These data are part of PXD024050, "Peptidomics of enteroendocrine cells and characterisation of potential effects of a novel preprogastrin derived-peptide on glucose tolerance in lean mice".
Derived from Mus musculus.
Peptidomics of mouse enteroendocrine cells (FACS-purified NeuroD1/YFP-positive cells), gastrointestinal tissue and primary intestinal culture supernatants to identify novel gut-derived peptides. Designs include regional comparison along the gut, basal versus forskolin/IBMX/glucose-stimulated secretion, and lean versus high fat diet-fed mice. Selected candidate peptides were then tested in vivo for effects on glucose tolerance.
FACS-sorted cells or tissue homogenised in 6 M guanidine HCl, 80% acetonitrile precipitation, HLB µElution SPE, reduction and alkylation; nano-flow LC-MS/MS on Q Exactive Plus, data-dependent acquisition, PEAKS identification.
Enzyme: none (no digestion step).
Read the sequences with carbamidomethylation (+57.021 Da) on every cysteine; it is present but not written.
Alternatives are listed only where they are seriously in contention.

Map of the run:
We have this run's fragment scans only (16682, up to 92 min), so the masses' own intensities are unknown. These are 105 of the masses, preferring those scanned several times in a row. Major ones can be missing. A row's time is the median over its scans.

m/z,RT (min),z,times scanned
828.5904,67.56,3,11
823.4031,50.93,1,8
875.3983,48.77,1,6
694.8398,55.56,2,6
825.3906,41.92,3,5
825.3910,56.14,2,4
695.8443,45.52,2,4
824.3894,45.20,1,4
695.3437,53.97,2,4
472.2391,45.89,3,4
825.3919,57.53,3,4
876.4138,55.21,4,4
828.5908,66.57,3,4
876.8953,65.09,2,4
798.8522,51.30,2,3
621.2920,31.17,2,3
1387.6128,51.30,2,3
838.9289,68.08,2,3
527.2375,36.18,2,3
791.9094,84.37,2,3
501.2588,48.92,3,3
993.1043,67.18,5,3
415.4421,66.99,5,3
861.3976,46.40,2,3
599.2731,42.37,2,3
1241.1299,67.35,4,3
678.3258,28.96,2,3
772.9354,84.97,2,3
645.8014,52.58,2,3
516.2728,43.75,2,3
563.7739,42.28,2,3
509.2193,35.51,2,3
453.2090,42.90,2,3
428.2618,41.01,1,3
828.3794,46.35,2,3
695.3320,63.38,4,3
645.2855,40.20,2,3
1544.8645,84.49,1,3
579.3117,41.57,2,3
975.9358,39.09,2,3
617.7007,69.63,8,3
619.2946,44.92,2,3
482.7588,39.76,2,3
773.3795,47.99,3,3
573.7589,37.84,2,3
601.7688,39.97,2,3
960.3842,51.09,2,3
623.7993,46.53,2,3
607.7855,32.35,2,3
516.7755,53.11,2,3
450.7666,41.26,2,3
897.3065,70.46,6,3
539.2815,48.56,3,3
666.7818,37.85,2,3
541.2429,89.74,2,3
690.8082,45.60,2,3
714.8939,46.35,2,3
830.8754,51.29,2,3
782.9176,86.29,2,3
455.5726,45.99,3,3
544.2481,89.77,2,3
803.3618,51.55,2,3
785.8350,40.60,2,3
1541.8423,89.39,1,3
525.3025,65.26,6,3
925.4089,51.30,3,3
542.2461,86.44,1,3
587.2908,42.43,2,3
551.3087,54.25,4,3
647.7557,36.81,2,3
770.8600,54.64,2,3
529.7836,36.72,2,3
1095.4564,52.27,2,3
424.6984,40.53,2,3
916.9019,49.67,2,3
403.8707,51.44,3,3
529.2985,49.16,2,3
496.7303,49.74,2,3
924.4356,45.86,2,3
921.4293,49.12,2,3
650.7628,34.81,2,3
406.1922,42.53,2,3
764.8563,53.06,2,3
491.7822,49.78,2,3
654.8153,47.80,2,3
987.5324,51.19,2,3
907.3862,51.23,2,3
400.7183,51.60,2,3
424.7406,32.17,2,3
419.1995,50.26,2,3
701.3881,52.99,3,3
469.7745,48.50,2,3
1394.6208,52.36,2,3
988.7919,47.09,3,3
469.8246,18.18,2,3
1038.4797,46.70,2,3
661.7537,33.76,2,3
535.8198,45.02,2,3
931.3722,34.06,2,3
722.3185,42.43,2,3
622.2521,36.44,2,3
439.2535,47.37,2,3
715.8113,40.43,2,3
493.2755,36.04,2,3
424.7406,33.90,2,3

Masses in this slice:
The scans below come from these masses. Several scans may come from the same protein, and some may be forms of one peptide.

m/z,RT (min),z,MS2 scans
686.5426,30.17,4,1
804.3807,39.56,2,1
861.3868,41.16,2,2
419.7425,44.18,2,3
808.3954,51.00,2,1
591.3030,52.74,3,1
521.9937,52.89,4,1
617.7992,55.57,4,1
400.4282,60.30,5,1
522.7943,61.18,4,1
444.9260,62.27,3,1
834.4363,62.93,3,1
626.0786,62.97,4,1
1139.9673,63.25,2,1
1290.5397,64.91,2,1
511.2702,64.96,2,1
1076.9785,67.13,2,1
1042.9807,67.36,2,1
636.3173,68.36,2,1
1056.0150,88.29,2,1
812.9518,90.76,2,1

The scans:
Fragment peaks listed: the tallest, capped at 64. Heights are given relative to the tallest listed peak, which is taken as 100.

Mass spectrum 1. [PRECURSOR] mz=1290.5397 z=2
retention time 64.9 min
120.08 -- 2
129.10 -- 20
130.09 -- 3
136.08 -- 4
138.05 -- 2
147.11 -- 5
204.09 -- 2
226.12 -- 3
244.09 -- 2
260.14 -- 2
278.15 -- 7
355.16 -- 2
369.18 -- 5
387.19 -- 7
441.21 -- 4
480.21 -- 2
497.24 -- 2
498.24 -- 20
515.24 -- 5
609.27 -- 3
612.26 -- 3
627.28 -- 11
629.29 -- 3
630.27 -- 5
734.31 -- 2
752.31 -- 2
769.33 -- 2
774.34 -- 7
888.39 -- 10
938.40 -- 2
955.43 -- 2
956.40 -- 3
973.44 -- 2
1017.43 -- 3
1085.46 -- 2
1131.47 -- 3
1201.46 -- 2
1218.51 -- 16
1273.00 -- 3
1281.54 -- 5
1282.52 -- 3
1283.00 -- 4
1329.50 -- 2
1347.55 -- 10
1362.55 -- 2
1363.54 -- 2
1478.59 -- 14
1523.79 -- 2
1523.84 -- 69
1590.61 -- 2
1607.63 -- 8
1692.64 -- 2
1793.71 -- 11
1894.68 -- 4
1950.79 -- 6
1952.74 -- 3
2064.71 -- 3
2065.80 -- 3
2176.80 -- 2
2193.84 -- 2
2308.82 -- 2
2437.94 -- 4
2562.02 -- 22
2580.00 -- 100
Shortlist:
1. [Acetyl]-TKDQNGTWEMESNENFEGYMK [98%]
Peak identities: immonium F at 120.08, y1-18 at 129.10, y1-17 at 130.09, immonium Y at 136.08, y1 at 147.11, internal-DQ at 244.09, y2-18 at 260.14, y2 at 278.15, b3-18 at 369.18, b3 at 387.19, y3 at 441.21, b4-18 at 497.24, y4 at 498.24, b4 at 515.24, y5-18 at 609.27, b5-17 at 612.26, y5 at 627.28, b5 at 629.29, y6 at 774.34, y7 at 888.39, b8-18 at 955.43, b8-17 at 956.40, b8 at 973.44, y8 at 1017.43, b9-17 at 1085.46, y9 at 1131.47, y10 at 1218.51, y11 at 1347.55, b11 at 1362.55, y12 at 1478.59, y13-17 at 1590.61, y13 at 1607.63, y14 at 1793.71, y17 at 2065.80

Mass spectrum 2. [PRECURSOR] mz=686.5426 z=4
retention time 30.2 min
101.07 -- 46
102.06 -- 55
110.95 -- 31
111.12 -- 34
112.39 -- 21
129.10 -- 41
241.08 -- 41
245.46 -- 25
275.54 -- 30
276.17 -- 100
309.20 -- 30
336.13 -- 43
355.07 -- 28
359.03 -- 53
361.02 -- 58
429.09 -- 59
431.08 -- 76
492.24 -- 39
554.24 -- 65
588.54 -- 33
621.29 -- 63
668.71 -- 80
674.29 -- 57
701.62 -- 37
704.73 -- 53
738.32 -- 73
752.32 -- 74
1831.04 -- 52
Shortlist:
1. KESRQEEMNSQQEEEEMETDTR [90%]
Peak identities: immonium Q at 101.07, immonium E at 102.06, y2 at 276.17, y4 at 492.24, y5 at 621.29, b11(2+) at 674.29, b12(2+) at 738.32, y6 at 752.32

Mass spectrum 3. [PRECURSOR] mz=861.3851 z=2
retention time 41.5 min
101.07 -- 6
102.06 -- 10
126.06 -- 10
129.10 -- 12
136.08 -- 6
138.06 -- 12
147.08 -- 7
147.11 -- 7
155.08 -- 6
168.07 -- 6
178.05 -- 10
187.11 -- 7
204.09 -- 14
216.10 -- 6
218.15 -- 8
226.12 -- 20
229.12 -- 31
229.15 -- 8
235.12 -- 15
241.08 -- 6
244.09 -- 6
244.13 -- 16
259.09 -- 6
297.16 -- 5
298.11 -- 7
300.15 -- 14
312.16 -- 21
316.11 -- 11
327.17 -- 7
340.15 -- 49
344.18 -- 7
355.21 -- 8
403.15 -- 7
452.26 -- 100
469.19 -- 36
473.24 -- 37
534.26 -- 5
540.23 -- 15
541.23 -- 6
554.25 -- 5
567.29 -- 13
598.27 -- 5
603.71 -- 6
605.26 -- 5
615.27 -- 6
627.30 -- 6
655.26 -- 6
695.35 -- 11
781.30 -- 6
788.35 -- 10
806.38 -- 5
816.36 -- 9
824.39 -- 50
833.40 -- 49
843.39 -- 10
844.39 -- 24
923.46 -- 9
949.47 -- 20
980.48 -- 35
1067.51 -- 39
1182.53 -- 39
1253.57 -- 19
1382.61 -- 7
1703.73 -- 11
Shortlist:
1. [Gln->pyro-Glu]-QEVEADSGVEQDPHAK [99%]
Peak identities: immonium Q at 101.07, immonium E at 102.06, y1-18 at 129.10, y1 at 147.11, internal-QD-28 at 216.10, y2 at 218.15, internal-SGV-18 at 226.12, internal-EV at 229.12, internal-PH at 235.12, b2 at 241.08, internal-QD at 244.09, internal-SGV at 244.13, internal-EAD-18 at 298.11, internal-VEA at 300.15, a3 at 312.16, internal-EAD at 316.11, b3 at 340.15, y3 at 355.21, internal-EADS at 403.15, y4 at 452.26, b4 at 469.19, y10(2+) at 534.26, b5 at 540.23, y5 at 567.29, y12(2+) at 627.30, b6 at 655.26, y6 at 695.35, b8-18 at 781.30, y7-18 at 806.38, y7 at 824.39, y8 at 923.46, y9 at 980.48, y10 at 1067.51, y11 at 1182.53, y12 at 1253.57, y13 at 1382.61

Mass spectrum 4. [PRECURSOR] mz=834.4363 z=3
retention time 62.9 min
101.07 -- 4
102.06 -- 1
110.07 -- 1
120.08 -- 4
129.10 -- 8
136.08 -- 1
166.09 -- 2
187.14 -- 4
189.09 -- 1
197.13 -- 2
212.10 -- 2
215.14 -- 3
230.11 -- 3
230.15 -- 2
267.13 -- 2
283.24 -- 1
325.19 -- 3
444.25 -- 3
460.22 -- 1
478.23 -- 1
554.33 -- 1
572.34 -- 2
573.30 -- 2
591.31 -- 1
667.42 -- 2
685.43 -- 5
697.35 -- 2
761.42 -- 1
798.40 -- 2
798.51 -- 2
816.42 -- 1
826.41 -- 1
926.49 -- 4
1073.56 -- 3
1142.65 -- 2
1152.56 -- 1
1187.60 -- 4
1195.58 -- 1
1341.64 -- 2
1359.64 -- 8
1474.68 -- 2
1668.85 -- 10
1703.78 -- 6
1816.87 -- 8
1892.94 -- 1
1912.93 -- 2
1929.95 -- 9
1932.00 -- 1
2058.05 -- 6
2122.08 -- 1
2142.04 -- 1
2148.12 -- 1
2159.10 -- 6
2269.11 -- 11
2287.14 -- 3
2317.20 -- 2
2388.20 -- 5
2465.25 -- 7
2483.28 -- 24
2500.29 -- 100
Shortlist:
1. LTQTKIITQDGDNFKTKTNSTF [99%]
Peak identities: immonium Q at 101.07, immonium F at 120.08, y1 at 166.09, a2 at 187.14, internal-ST at 189.09, b2-18 at 197.13, internal-TQ-18 at 212.10, b2 at 215.14, internal-TQ at 230.11, internal-TK at 230.15, y2 at 267.13, b3-18 at 325.19, b4 at 444.25, b5-18 at 554.33, b5 at 572.34, b6-18 at 667.42, b6 at 685.43, y6 at 697.35, y7 at 798.40, b7 at 798.51, y8 at 926.49, y9 at 1073.56, b10 at 1142.65, y10 at 1187.60, y12-18 at 1341.64, y12 at 1359.64, y13 at 1474.68, y15 at 1703.78, y16 at 1816.87, y17-17 at 1912.93, y17 at 1929.95, y18 at 2058.05, b19 at 2148.12, y19 at 2159.10, y20 at 2287.14, y21 at 2388.20

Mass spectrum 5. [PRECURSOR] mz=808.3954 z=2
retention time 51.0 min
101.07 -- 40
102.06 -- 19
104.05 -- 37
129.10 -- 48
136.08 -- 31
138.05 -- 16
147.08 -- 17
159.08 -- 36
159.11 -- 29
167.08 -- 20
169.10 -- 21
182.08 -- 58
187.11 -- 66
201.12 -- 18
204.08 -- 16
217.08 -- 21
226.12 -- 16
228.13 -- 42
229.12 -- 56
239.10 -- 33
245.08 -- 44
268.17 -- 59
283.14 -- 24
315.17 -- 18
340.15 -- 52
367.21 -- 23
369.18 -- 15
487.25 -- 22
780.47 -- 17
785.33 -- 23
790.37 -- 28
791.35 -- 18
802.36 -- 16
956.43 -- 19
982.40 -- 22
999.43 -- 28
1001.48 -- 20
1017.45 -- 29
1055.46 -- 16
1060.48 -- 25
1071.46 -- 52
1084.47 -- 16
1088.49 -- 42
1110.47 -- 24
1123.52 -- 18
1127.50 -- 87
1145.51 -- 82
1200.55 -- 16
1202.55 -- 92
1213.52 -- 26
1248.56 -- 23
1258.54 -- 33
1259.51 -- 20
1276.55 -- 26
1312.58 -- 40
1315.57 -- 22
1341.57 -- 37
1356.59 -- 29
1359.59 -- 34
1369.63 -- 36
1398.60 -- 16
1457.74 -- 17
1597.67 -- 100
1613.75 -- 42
Shortlist:
1. VSVQGGSGPKVEEDEV [90%]
Peak identities: immonium E at 102.06, a2 at 159.11, b2-18 at 169.10, b2 at 187.11, y2-18 at 229.12, b3-18 at 268.17, internal-SVQ at 315.17, y9 at 1001.48, y12 at 1202.55
Looks chimeric with: QMGSNRGASQAGMTGY (2+, m/z 808.35): y1 at 182.08, y2 at 239.10, y3 at 340.15, b8 at 802.36, b10 at 1017.45, b11 at 1088.49, b12 at 1145.51, b13 at 1276.55, y14 at 1356.59

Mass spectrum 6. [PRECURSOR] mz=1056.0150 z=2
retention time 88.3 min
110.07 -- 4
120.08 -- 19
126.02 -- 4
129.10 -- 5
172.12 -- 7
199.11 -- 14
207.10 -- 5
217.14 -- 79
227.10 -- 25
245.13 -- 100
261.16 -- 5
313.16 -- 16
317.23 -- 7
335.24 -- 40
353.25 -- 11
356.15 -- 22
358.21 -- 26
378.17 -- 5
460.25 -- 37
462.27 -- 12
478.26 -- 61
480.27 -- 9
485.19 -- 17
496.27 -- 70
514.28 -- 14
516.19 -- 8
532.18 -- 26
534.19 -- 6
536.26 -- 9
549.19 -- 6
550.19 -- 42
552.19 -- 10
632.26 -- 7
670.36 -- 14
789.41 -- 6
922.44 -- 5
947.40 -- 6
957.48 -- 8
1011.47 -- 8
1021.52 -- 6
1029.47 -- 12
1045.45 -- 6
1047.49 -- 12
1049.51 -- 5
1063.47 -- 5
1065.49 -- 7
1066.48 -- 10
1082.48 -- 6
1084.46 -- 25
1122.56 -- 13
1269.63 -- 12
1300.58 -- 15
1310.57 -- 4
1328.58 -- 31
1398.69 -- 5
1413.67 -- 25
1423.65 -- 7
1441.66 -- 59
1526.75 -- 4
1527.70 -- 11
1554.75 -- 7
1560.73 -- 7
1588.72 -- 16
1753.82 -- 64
Shortlist:
1. MLLPEEEFTVDHPFIFF [99%]
Peak identities: immonium H at 110.07, immonium F at 120.08, a2 at 217.14, b2 at 245.13, y2 at 313.16, internal-PEE at 356.15, b3 at 358.21, internal-PEEE at 485.19, internal-PEEEF at 632.26, y5 at 670.36, y7 at 922.44, y8 at 1021.52, parent-17(2+) at 1047.49, y9 at 1122.56, y10 at 1269.63, y11 at 1398.69, a12 at 1413.67, b12-18 at 1423.65, b12 at 1441.66, y12 at 1527.70, y14 at 1753.82

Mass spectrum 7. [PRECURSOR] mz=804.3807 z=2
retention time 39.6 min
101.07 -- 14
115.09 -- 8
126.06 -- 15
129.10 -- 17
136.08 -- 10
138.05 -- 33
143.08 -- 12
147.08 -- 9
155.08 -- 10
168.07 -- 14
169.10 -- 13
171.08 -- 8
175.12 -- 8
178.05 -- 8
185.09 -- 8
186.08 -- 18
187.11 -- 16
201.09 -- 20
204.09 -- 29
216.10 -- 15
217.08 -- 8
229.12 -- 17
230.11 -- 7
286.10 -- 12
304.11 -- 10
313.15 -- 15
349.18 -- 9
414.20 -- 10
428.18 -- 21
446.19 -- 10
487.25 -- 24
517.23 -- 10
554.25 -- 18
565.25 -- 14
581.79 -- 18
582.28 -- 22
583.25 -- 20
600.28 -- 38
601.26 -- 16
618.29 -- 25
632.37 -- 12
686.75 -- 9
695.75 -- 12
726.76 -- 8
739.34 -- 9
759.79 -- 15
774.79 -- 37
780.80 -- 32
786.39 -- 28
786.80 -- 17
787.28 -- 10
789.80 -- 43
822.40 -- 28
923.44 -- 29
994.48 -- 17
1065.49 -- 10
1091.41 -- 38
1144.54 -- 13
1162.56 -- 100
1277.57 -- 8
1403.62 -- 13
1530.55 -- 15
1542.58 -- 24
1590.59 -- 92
Shortlist:
1. AATSDPAATGTVTDSSR [98%]
Peak identities: a2 at 115.09, b2 at 143.08, y1 at 175.12, internal-ATG at 230.11, internal-TSD-18 at 286.10, internal-TSD at 304.11, b4-18 at 313.15, y3 at 349.18, b5-18 at 428.18, b5 at 446.19, y5 at 565.25, y12(2+) at 581.79, y8 at 822.40, y9 at 923.44, y10 at 994.48, b13 at 1144.54, y12 at 1162.56

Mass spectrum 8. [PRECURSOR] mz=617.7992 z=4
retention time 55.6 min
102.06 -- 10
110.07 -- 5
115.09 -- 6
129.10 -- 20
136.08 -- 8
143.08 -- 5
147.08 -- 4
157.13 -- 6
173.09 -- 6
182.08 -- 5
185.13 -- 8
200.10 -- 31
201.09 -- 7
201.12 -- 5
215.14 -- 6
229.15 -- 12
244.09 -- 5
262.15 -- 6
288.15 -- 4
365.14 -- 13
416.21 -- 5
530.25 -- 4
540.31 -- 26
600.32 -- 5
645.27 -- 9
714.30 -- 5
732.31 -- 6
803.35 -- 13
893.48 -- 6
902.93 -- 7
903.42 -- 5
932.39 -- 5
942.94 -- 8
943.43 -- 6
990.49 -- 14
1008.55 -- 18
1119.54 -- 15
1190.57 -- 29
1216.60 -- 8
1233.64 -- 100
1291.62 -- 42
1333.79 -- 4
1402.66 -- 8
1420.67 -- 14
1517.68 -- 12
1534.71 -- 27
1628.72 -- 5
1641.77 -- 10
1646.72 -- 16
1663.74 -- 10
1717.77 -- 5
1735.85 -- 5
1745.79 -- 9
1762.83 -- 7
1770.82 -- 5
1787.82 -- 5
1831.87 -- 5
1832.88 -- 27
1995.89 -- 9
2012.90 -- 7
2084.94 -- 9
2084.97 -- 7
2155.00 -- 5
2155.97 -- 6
Shortlist:
1. AQIAAENEEDEHSVNYKPPAQK [90%]
Peak identities: immonium E at 102.06, immonium H at 110.07, y1-18 at 129.10, immonium Y at 136.08, b2 at 200.10, y5-17(2+) at 262.15, y5 at 540.31, y16(2+) at 942.94, y21-17(2+) at 1190.57, y14 at 1641.77, y15 at 1770.82, y17-18 at 1995.89, y18 at 2084.94, y19 at 2155.97

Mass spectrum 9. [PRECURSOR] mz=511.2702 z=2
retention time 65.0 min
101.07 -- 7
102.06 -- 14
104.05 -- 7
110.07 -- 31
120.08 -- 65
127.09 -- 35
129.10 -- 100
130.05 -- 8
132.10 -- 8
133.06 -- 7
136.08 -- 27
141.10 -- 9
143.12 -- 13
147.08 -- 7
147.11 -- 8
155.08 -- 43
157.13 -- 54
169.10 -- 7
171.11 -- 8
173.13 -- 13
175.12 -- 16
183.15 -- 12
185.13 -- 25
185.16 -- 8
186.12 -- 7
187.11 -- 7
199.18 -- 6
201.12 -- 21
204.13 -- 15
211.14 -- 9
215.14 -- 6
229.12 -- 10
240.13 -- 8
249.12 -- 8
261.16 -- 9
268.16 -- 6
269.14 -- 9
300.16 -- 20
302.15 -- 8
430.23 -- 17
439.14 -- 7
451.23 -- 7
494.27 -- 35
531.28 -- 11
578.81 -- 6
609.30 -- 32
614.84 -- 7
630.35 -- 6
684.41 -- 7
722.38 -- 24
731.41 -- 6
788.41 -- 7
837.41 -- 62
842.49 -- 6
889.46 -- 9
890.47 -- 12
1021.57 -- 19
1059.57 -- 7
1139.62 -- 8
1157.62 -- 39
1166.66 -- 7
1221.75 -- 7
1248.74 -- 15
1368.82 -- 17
Shortlist:
1. ALDIDFATR [95%]
Peak identities: immonium F at 120.08, a2 at 157.13, y1 at 175.12, b2 at 185.13, b3 at 300.16, y4 at 494.27, y5 at 609.30, y6 at 722.38, y7 at 837.41

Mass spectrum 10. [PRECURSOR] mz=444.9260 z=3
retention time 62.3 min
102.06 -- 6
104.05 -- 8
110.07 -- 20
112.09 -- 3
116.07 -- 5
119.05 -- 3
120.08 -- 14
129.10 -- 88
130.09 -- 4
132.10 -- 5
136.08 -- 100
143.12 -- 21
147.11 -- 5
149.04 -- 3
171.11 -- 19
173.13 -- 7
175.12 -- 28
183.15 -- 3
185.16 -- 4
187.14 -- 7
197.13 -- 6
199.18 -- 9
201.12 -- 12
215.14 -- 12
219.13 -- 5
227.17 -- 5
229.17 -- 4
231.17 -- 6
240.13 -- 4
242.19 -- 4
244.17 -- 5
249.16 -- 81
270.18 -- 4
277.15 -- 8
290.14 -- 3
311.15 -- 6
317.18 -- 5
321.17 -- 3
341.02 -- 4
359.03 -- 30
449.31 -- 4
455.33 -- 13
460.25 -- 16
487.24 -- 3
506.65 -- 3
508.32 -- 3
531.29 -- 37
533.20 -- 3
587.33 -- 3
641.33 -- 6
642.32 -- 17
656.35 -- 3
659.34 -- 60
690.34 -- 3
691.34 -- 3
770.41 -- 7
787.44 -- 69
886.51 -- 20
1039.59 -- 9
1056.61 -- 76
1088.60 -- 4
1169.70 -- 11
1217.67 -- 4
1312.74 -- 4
Shortlist:
1. YIGIVKQAGLDR [99%]
Peak identities: immonium R-17 at 112.09, immonium Y at 136.08, internal-IG-28 at 143.12, internal-IG at 171.11, y1 at 175.12, a2 at 249.16, internal-GIV at 270.18, b2 at 277.15, y2 at 290.14, y6-18(2+) at 321.17, y4 at 460.25, y5 at 531.29, y6-18 at 641.33, y6-17 at 642.32, y6 at 659.34, y7-17 at 770.41, y7 at 787.44, y8 at 886.51, y10-17 at 1039.59, y10 at 1056.61, y11 at 1169.70

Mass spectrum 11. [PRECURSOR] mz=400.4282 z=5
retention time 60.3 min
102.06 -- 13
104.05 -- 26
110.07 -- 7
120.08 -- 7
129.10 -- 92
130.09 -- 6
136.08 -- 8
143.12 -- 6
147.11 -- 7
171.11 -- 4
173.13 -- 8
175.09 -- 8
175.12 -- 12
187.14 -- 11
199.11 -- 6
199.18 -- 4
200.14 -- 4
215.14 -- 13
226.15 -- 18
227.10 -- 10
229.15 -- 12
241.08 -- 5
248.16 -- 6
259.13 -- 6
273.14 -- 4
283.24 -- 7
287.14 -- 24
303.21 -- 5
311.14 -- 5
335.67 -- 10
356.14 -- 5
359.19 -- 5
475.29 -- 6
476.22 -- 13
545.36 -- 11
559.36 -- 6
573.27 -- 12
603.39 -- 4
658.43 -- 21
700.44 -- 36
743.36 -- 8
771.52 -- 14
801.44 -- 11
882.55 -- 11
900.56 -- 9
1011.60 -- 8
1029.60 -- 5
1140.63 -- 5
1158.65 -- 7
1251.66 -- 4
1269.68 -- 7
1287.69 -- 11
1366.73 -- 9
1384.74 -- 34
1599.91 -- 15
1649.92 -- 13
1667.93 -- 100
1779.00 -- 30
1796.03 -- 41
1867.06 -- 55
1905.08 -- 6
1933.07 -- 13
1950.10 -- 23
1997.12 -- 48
Shortlist:
1. MAKGQRLCQPKPKVQTK [99%]
Peak identities: immonium M at 104.05, y1-18 at 129.10, y1-17 at 130.09, y1 at 147.11, a2 at 175.09, y2 at 248.16, y3-17 at 359.19, y4 at 475.29, y5 at 603.39, y6 at 700.44, y14-18 at 1649.92, y14 at 1667.93, y15-17 at 1779.00, y15 at 1796.03, y16 at 1867.06

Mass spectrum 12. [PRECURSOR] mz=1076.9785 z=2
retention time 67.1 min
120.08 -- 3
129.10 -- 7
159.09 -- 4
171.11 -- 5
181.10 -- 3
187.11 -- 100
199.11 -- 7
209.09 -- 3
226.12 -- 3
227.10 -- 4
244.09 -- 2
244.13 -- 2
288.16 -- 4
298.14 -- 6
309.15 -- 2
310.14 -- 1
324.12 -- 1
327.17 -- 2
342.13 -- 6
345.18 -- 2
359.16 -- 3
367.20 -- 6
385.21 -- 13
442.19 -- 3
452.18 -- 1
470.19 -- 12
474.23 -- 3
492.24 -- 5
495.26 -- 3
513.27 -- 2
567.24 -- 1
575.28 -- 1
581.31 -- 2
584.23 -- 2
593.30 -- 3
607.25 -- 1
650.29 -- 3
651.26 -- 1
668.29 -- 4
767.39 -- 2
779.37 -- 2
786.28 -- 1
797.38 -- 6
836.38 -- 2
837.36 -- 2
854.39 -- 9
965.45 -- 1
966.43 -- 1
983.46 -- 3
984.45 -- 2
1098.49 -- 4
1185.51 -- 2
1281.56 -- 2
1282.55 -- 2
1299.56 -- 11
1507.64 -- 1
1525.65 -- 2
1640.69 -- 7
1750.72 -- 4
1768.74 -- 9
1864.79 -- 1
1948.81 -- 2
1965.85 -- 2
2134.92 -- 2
Shortlist:
1. TDKFTGFWDSNPEDQPTPA [99%]
Peak identities: immonium F at 120.08, immonium W at 159.09, internal-PT-28 at 171.11, internal-PT-18 at 181.10, y2 at 187.11, internal-PT at 199.11, internal-PE-18 at 209.09, internal-QP at 226.12, internal-PE at 227.10, internal-DQ at 244.09, internal-DK at 244.13, y3 at 288.16, internal-PED-18 at 324.12, b3-18 at 327.17, internal-PED at 342.13, b3 at 345.18, y4-18 at 367.20, y4 at 385.21, internal-DQPT at 442.19, internal-PEDQ at 470.19, b4-18 at 474.23, b4 at 492.24, y5-18 at 495.26, y5 at 513.27, internal-PEDQP at 567.24, b5-18 at 575.28, b5 at 593.30, b11(2+) at 650.29, internal-PEDQPT at 668.29, b7-18 at 779.37, b7 at 797.38, y8-18 at 836.38, y8-17 at 837.36, y8 at 854.39, b8-18 at 965.45, b8-17 at 966.43, b8 at 983.46, b9 at 1098.49, b10 at 1185.51, b11-18 at 1281.56, b11-17 at 1282.55, b11 at 1299.56, b13-18 at 1507.64, b13 at 1525.65, b14 at 1640.69, b15-18 at 1750.72, b15 at 1768.74

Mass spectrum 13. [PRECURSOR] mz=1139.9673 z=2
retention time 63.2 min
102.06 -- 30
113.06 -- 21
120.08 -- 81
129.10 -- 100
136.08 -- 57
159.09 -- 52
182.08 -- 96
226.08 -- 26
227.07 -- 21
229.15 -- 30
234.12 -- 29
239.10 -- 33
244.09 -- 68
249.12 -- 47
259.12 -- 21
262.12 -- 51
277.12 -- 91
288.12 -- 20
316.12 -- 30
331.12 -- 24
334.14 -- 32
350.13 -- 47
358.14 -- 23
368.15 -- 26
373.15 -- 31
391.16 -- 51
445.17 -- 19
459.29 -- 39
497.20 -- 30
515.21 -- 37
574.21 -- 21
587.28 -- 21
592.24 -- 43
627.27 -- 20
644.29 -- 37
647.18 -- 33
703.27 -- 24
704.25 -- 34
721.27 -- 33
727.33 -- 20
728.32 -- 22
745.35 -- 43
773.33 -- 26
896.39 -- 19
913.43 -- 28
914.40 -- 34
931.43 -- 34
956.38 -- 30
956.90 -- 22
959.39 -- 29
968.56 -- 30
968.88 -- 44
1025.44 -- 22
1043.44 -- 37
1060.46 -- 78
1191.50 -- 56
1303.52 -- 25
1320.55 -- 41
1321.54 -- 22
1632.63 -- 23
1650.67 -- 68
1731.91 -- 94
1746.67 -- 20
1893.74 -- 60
Shortlist:
1. TKDQNGTWEMESNENFEGY [98%]
Peak identities: immonium E at 102.06, immonium F at 120.08, immonium Y at 136.08, immonium W at 159.09, y1 at 182.08, internal-NF-28 at 234.12, y2 at 239.10, internal-DQ at 244.09, internal-FE-28 at 249.12, internal-NF at 262.12, internal-FE at 277.12, internal-ESN at 331.12, internal-FEG at 334.14, y3-18 at 350.13, internal-DQN at 358.14, y3 at 368.15, internal-ENF-18 at 373.15, internal-ENF at 391.16, internal-SNEN at 445.17, y4-18 at 497.20, y4 at 515.21, b5 at 587.28, b6-17 at 627.27, b6 at 644.29, b7-18 at 727.33, b7-17 at 728.32, b7 at 745.35, b8-18 at 913.43, b8-17 at 914.40, b8 at 931.43, b16(2+) at 956.38, b9-17 at 1043.44, b9 at 1060.46, b10 at 1191.50, b11-17 at 1303.52, b11 at 1320.55, b14 at 1650.67, b15-18 at 1746.67, b16-18 at 1893.74

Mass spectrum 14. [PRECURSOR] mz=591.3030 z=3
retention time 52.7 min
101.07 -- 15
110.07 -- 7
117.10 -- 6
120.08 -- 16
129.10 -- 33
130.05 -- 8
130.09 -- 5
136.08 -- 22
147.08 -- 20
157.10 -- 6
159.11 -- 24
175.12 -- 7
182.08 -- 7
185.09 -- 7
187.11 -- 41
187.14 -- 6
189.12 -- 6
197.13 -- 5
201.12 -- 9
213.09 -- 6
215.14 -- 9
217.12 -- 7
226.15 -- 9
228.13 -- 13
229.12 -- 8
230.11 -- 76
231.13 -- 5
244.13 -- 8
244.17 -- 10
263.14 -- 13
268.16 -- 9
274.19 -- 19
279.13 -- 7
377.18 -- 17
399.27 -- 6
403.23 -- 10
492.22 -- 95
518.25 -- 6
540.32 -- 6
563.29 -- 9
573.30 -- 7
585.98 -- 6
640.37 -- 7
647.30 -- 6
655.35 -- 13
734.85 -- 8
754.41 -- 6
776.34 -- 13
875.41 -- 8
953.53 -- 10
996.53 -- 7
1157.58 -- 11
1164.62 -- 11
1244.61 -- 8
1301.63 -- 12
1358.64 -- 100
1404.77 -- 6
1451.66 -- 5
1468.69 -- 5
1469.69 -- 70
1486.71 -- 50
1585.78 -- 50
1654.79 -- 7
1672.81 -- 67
Against scan 5, this peptide measures about 156.11 Da heavier. The peaks in common include that scan's b2. Moved by the same mass: that scan's y9 to 1157.58 (y10 here), y12 to 1358.64 (y13 here).
Shortlist:
1. VSVQGGSGPKVEEDEVR [90%]
Peak identities: a2 at 159.11, y1 at 175.12, b2 at 187.11, internal-VE-28 at 201.12, internal-PK at 226.15, internal-VQ at 228.13, internal-VE at 229.12, b3-18 at 268.16, y2 at 274.19, y3 at 403.23, y4 at 518.25, b12(2+) at 563.29, y5 at 647.30, y14-18(2+) at 734.85, y6 at 776.34, y7 at 875.41, y10 at 1157.58, y11 at 1244.61, y12 at 1301.63, y13 at 1358.64, y14-18 at 1468.69, y14-17 at 1469.69, y14 at 1486.71, y15 at 1585.78, y16-18 at 1654.79, y16 at 1672.81

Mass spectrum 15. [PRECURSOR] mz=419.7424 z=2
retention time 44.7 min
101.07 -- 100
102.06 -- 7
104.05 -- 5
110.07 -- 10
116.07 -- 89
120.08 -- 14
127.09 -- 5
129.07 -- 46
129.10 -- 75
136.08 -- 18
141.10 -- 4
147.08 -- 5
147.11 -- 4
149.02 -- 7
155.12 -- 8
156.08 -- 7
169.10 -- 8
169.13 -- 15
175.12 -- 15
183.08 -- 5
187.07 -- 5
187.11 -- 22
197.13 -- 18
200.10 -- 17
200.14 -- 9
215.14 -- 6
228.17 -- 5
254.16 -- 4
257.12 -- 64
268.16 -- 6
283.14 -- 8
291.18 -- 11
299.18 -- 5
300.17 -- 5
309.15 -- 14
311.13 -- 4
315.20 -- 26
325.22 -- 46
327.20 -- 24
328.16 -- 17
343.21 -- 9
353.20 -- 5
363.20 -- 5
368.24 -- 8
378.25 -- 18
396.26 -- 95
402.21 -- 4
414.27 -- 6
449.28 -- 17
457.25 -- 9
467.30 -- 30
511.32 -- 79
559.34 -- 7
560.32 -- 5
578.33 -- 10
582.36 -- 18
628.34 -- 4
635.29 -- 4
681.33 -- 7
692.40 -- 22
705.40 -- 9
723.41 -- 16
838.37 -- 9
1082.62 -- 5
Shortlist:
1. GAQAPVKAP [99%]
Peak identities: a2 at 101.07, y1 at 116.07, b2 at 129.07, y2-18 at 169.10, internal-PV-28 at 169.13, y2 at 187.11, internal-PV at 197.13, internal-AQ at 200.10, internal-KA at 200.14, internal-VK at 228.17, b3 at 257.12, internal-APV at 268.16, a4 at 300.17, b4-17 at 311.13, y3 at 315.20, internal-PVK at 325.22, b4 at 328.16, b8-18(2+) at 353.20, y4-18 at 396.26, y4 at 414.27, y5 at 511.32, y6 at 582.36, b8-18 at 705.40, b8 at 723.41

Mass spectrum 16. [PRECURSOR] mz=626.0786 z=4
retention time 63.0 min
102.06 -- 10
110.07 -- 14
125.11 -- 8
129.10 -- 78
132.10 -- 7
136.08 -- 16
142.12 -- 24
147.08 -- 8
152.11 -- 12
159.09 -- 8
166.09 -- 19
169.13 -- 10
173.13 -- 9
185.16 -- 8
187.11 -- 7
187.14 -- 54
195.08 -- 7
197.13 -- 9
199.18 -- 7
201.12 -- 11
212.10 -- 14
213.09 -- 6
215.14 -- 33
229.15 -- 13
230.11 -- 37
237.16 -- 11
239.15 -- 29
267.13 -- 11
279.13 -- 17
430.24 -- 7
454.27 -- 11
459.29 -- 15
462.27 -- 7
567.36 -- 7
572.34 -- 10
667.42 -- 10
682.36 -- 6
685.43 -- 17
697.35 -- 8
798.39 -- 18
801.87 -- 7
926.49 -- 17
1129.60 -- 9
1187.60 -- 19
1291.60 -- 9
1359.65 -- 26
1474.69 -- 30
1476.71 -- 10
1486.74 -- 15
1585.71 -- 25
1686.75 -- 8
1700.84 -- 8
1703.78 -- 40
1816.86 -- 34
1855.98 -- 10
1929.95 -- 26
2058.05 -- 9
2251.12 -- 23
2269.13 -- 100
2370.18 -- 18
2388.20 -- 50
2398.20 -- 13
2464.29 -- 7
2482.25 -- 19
The same neutral mass as scan 4, at another charge and at about the same time. Shared peaks include that scan's y10, y12, y13, y15, y16, y17, y18 and y21.
Shortlist:
1. LTQTKIITQDGDNFKTKTNSTF [99%]
Peak identities: y1 at 166.09, a2 at 187.14, b2-18 at 197.13, internal-TQ-18 at 212.10, b2 at 215.14, internal-TQ at 230.11, y2 at 267.13, internal-KTKT at 459.29, b5 at 572.34, b6-18 at 667.42, b6 at 685.43, y6 at 697.35, y7 at 798.39, y14(2+) at 801.87, y8 at 926.49, y10 at 1187.60, y12 at 1359.65, y13 at 1474.69, y14-17 at 1585.71, y15-17 at 1686.75, y15 at 1703.78, y16 at 1816.86, y17 at 1929.95, y18 at 2058.05, y20-18 at 2269.13, y21-18 at 2370.18, y21 at 2388.20

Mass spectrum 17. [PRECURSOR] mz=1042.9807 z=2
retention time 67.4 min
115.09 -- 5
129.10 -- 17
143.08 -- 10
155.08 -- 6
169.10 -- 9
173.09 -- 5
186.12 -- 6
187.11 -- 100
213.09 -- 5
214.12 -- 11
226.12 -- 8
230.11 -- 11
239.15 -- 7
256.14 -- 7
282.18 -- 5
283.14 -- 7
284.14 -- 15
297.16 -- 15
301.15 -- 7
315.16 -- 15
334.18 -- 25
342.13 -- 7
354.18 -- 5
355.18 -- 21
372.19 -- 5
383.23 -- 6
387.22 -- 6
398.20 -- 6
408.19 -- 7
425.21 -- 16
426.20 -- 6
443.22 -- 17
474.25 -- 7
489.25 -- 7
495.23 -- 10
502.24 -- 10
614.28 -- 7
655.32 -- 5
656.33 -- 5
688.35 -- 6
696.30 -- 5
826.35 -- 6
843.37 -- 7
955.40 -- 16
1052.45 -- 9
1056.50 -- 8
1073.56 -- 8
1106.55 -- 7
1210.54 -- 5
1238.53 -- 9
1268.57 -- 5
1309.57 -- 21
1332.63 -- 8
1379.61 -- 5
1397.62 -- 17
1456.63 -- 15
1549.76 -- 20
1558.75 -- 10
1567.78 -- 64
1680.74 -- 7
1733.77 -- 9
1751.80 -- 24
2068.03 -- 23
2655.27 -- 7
Shortlist:
1. AAATQPDGKDTPDEPWAFPA [99%]
Peak identities: a2 at 115.09, b2 at 143.08, internal-AT-18 at 155.08, y2-18 at 169.10, internal-AT at 173.09, a3 at 186.12, y2 at 187.11, internal-PD at 213.09, b3 at 214.12, internal-QP at 226.12, internal-TQ at 230.11, internal-PW-28 at 256.14, internal-ATQ-18 at 283.14, internal-PW at 284.14, b4-18 at 297.16, internal-ATQ at 301.15, b4 at 315.16, y3 at 334.18, internal-PDE at 342.13, internal-PWA at 355.18, internal-AATQ at 372.19, internal-ATQP at 398.20, b5-18 at 425.21, b5-17 at 426.20, b5 at 443.22, internal-PWAF at 502.24, internal-PDGKDT at 614.28, y6 at 688.35, internal-PDEPWA at 696.30, b11 at 1056.50, b13 at 1268.57, b14-18 at 1379.61, b14 at 1397.62, b16 at 1680.74, b17-18 at 1733.77, b17 at 1751.80

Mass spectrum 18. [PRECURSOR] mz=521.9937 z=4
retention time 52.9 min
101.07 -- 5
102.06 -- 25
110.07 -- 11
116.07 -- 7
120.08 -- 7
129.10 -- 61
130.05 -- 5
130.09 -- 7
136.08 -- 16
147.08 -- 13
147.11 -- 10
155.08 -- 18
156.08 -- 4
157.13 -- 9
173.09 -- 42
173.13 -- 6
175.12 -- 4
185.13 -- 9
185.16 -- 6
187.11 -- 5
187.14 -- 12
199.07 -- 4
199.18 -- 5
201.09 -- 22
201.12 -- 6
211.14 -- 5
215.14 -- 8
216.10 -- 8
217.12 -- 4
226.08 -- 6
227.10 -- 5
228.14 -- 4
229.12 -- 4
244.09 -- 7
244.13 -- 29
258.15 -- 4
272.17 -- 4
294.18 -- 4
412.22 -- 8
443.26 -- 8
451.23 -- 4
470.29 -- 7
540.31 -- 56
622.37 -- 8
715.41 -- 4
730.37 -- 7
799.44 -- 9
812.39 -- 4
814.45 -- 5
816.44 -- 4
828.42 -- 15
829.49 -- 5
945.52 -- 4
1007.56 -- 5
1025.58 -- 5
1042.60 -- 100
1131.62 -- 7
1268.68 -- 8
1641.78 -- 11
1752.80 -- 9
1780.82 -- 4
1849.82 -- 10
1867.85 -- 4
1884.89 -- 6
Shortlist:
1. AENEEDEHSVNYKPPAQK [90%]
Peak identities: immonium E at 102.06, immonium H at 110.07, y1-18 at 129.10, y1-17 at 130.09, immonium Y at 136.08, y1 at 147.11, a2 at 173.09, b2 at 201.09, y2-17 at 258.15, y4 at 443.26, y5 at 540.31, y14-18(2+) at 812.39, y7-17 at 814.45, y8 at 945.52, y10 at 1131.62, y11 at 1268.68, y14 at 1641.78, y15-18 at 1752.80, y16-17 at 1867.85, y16 at 1884.89

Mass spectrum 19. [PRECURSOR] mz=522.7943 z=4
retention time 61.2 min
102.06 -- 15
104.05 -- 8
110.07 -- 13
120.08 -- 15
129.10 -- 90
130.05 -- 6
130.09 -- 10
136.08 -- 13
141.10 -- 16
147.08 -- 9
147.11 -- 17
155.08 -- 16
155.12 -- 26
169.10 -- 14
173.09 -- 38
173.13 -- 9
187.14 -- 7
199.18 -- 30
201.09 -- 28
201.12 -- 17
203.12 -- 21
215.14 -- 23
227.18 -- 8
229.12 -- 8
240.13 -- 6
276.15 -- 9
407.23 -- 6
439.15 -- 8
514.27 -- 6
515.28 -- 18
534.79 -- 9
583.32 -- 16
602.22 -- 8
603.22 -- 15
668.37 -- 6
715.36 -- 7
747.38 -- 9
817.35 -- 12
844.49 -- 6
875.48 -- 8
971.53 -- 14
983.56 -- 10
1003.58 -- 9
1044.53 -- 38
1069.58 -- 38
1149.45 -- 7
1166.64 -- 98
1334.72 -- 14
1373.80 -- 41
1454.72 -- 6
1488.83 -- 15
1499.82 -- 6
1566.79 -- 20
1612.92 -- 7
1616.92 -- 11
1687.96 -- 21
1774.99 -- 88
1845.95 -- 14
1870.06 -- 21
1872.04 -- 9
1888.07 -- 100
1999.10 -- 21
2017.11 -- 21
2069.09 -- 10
Shortlist:
1. AELSAKDLKEKKDKVEEK [99%]
Peak identities: immonium E at 102.06, y1-18 at 129.10, y1-17 at 130.09, y1 at 147.11, a2 at 173.09, b2 at 201.09, y2 at 276.15, b7 at 715.36, y6 at 747.38, y14(2+) at 844.49, y7 at 875.48, b17(2+) at 971.53, y8 at 1003.58, y11 at 1373.80, y12 at 1488.83, y13 at 1616.92, y14 at 1687.96, y15 at 1774.99, y16-18 at 1870.06, y16 at 1888.07, y17-18 at 1999.10, y17 at 2017.11

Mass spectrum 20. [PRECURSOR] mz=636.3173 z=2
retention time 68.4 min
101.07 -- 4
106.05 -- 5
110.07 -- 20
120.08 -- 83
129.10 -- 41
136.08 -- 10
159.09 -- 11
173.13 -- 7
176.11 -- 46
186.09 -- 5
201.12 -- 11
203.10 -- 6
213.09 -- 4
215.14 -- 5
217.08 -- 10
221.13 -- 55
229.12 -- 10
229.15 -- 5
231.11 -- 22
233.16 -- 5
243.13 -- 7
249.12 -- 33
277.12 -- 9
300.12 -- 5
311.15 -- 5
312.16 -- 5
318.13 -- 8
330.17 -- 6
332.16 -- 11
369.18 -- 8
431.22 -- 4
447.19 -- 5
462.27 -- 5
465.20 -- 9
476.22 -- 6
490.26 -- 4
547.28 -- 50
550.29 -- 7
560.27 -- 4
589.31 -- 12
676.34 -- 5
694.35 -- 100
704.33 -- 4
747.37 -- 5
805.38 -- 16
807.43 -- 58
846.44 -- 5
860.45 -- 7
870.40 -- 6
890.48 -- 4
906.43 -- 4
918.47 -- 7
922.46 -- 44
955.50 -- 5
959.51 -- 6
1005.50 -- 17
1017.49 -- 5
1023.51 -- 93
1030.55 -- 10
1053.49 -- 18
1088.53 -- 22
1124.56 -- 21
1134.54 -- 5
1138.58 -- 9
Shortlist:
1. FTTDLFGRDLS [99%]
Peak identities: y1 at 106.05, immonium F at 120.08, y2-18 at 201.12, internal-TT at 203.10, internal-TD at 217.08, a2 at 221.13, internal-DL at 229.12, b2-18 at 231.11, b2 at 249.12, internal-TTD-18 at 300.12, internal-TTD at 318.13, internal-TDL at 330.17, b3-18 at 332.16, internal-TTDL at 431.22, b4-18 at 447.19, b4 at 465.20, internal-FGRD at 476.22, y4 at 490.26, y5 at 547.28, b5-18 at 560.27, y6-18 at 676.34, y6 at 694.35, y7 at 807.43, y8 at 922.46, y9-18 at 1005.50, y9 at 1023.51, b9 at 1053.49, y10 at 1124.56

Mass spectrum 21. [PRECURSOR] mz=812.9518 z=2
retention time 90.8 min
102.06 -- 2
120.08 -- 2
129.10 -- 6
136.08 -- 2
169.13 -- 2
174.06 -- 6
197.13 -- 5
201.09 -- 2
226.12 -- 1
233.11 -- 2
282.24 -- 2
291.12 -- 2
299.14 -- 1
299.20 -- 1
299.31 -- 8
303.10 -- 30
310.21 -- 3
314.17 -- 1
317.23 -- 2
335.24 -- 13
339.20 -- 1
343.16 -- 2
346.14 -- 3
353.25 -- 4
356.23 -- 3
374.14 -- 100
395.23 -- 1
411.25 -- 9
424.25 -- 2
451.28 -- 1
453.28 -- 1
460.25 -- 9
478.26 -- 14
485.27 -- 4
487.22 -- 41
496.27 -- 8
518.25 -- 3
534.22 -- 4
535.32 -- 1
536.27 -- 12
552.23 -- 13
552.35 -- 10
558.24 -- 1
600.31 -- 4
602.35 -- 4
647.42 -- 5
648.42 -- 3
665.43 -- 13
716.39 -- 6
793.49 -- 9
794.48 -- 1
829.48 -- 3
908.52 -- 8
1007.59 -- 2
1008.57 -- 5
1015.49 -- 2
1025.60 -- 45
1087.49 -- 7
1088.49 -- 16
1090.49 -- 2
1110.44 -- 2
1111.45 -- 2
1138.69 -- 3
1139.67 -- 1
Shortlist:
1. [Acetyl]-MEALIPVINKLQDV [99%]
Peak identities: immonium E at 102.06, internal-PV-28 at 169.13, b1 at 174.06, internal-PV at 197.13, internal-EA at 201.09, y2 at 233.11, b2 at 303.10, internal-IPV at 310.21, internal-EAL at 314.17, y3-18 at 343.16, a3 at 346.14, internal-INK at 356.23, b3 at 374.14, internal-PVIN at 424.25, internal-KLQD at 485.27, b4 at 487.22, internal-PVINK at 552.35, b5 at 600.31, y5 at 602.35, internal-PVINKL at 665.43, y6 at 716.39, y7 at 829.48, y9-18 at 1007.59, y9-17 at 1008.57, y9 at 1025.60, y10 at 1138.69

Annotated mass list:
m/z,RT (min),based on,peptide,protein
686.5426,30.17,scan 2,KESRQEEMNSQQEEEEMETDTR,Sf3b2
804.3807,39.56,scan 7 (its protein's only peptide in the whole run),AATSDPAATGTVTDSSR,Vps35l (rests on one peptide)
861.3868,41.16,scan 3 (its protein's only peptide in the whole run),[Gln->pyro-Glu]-QEVEADSGVEQDPHAK,Txndc5 (rests on one peptide)
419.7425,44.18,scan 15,GAQAPVKAP,Rpl29
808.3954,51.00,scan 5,VSVQGGSGPKVEEDEV,Dgat1
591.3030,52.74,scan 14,VSVQGGSGPKVEEDEVR,Dgat1
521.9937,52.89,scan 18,AENEEDEHSVNYKPPAQK,Arhgdia
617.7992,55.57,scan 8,AQIAAENEEDEHSVNYKPPAQK,Arhgdia
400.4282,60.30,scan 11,MAKGQRLCQPKPKVQTK,Rpl29
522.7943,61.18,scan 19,AELSAKDLKEKKDKVEEK,Ptms
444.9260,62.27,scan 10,YIGIVKQAGLDR,Hnrnpf
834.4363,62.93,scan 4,LTQTKIITQDGDNFKTKTNSTF,Rbp2
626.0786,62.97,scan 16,LTQTKIITQDGDNFKTKTNSTF,Rbp2
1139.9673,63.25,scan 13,TKDQNGTWEMESNENFEGY,Rbp2
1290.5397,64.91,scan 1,[Acetyl]-TKDQNGTWEMESNENFEGYMK,Rbp2
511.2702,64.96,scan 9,ALDIDFATR,Rbp2
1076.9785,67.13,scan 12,TDKFTGFWDSNPEDQPTPA,Apoc3
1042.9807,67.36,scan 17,AAATQPDGKDTPDEPWAFPA,Snd1
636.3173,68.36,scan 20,FTTDLFGRDLS,Hnrnpf
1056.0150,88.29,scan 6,MLLPEEEFTVDHPFIFF,Serpinb1a
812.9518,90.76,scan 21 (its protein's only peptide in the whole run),[Acetyl]-MEALIPVINKLQDV,Dnm1l (rests on one peptide)

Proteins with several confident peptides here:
- Scans 1, 4, 9, 13 and 16: 4 peptides of Retinol-binding protein 2 (Rbp2, Q08652). These scans cover residues 2-31 and 37-58 of its 134 residues.
- Scans 5 and 14: 2 peptides of Diacylglycerol O-acyltransferase 1 (Dgat1, Q9Z2A7). These scans cover residues 19-35 of its 498 residues.
- Scans 8 and 18: 2 peptides of Rho GDP-dissociation inhibitor 1 (Arhgdia, Q99PT1). These scans cover residues 12-33 of its 204 residues.
- Scans 10 and 20: 2 peptides of Heterogeneous nuclear ribonucleoprotein F (Hnrnpf, Q9Z2X1). These scans cover residues 219-230 and 255-265 of its 415 residues.
- Scans 11 and 15: 2 peptides of Large ribosomal subunit protein eL29 (Rpl29, P47915). These scans cover residues 110-126 and 152-160 of its 160 residues.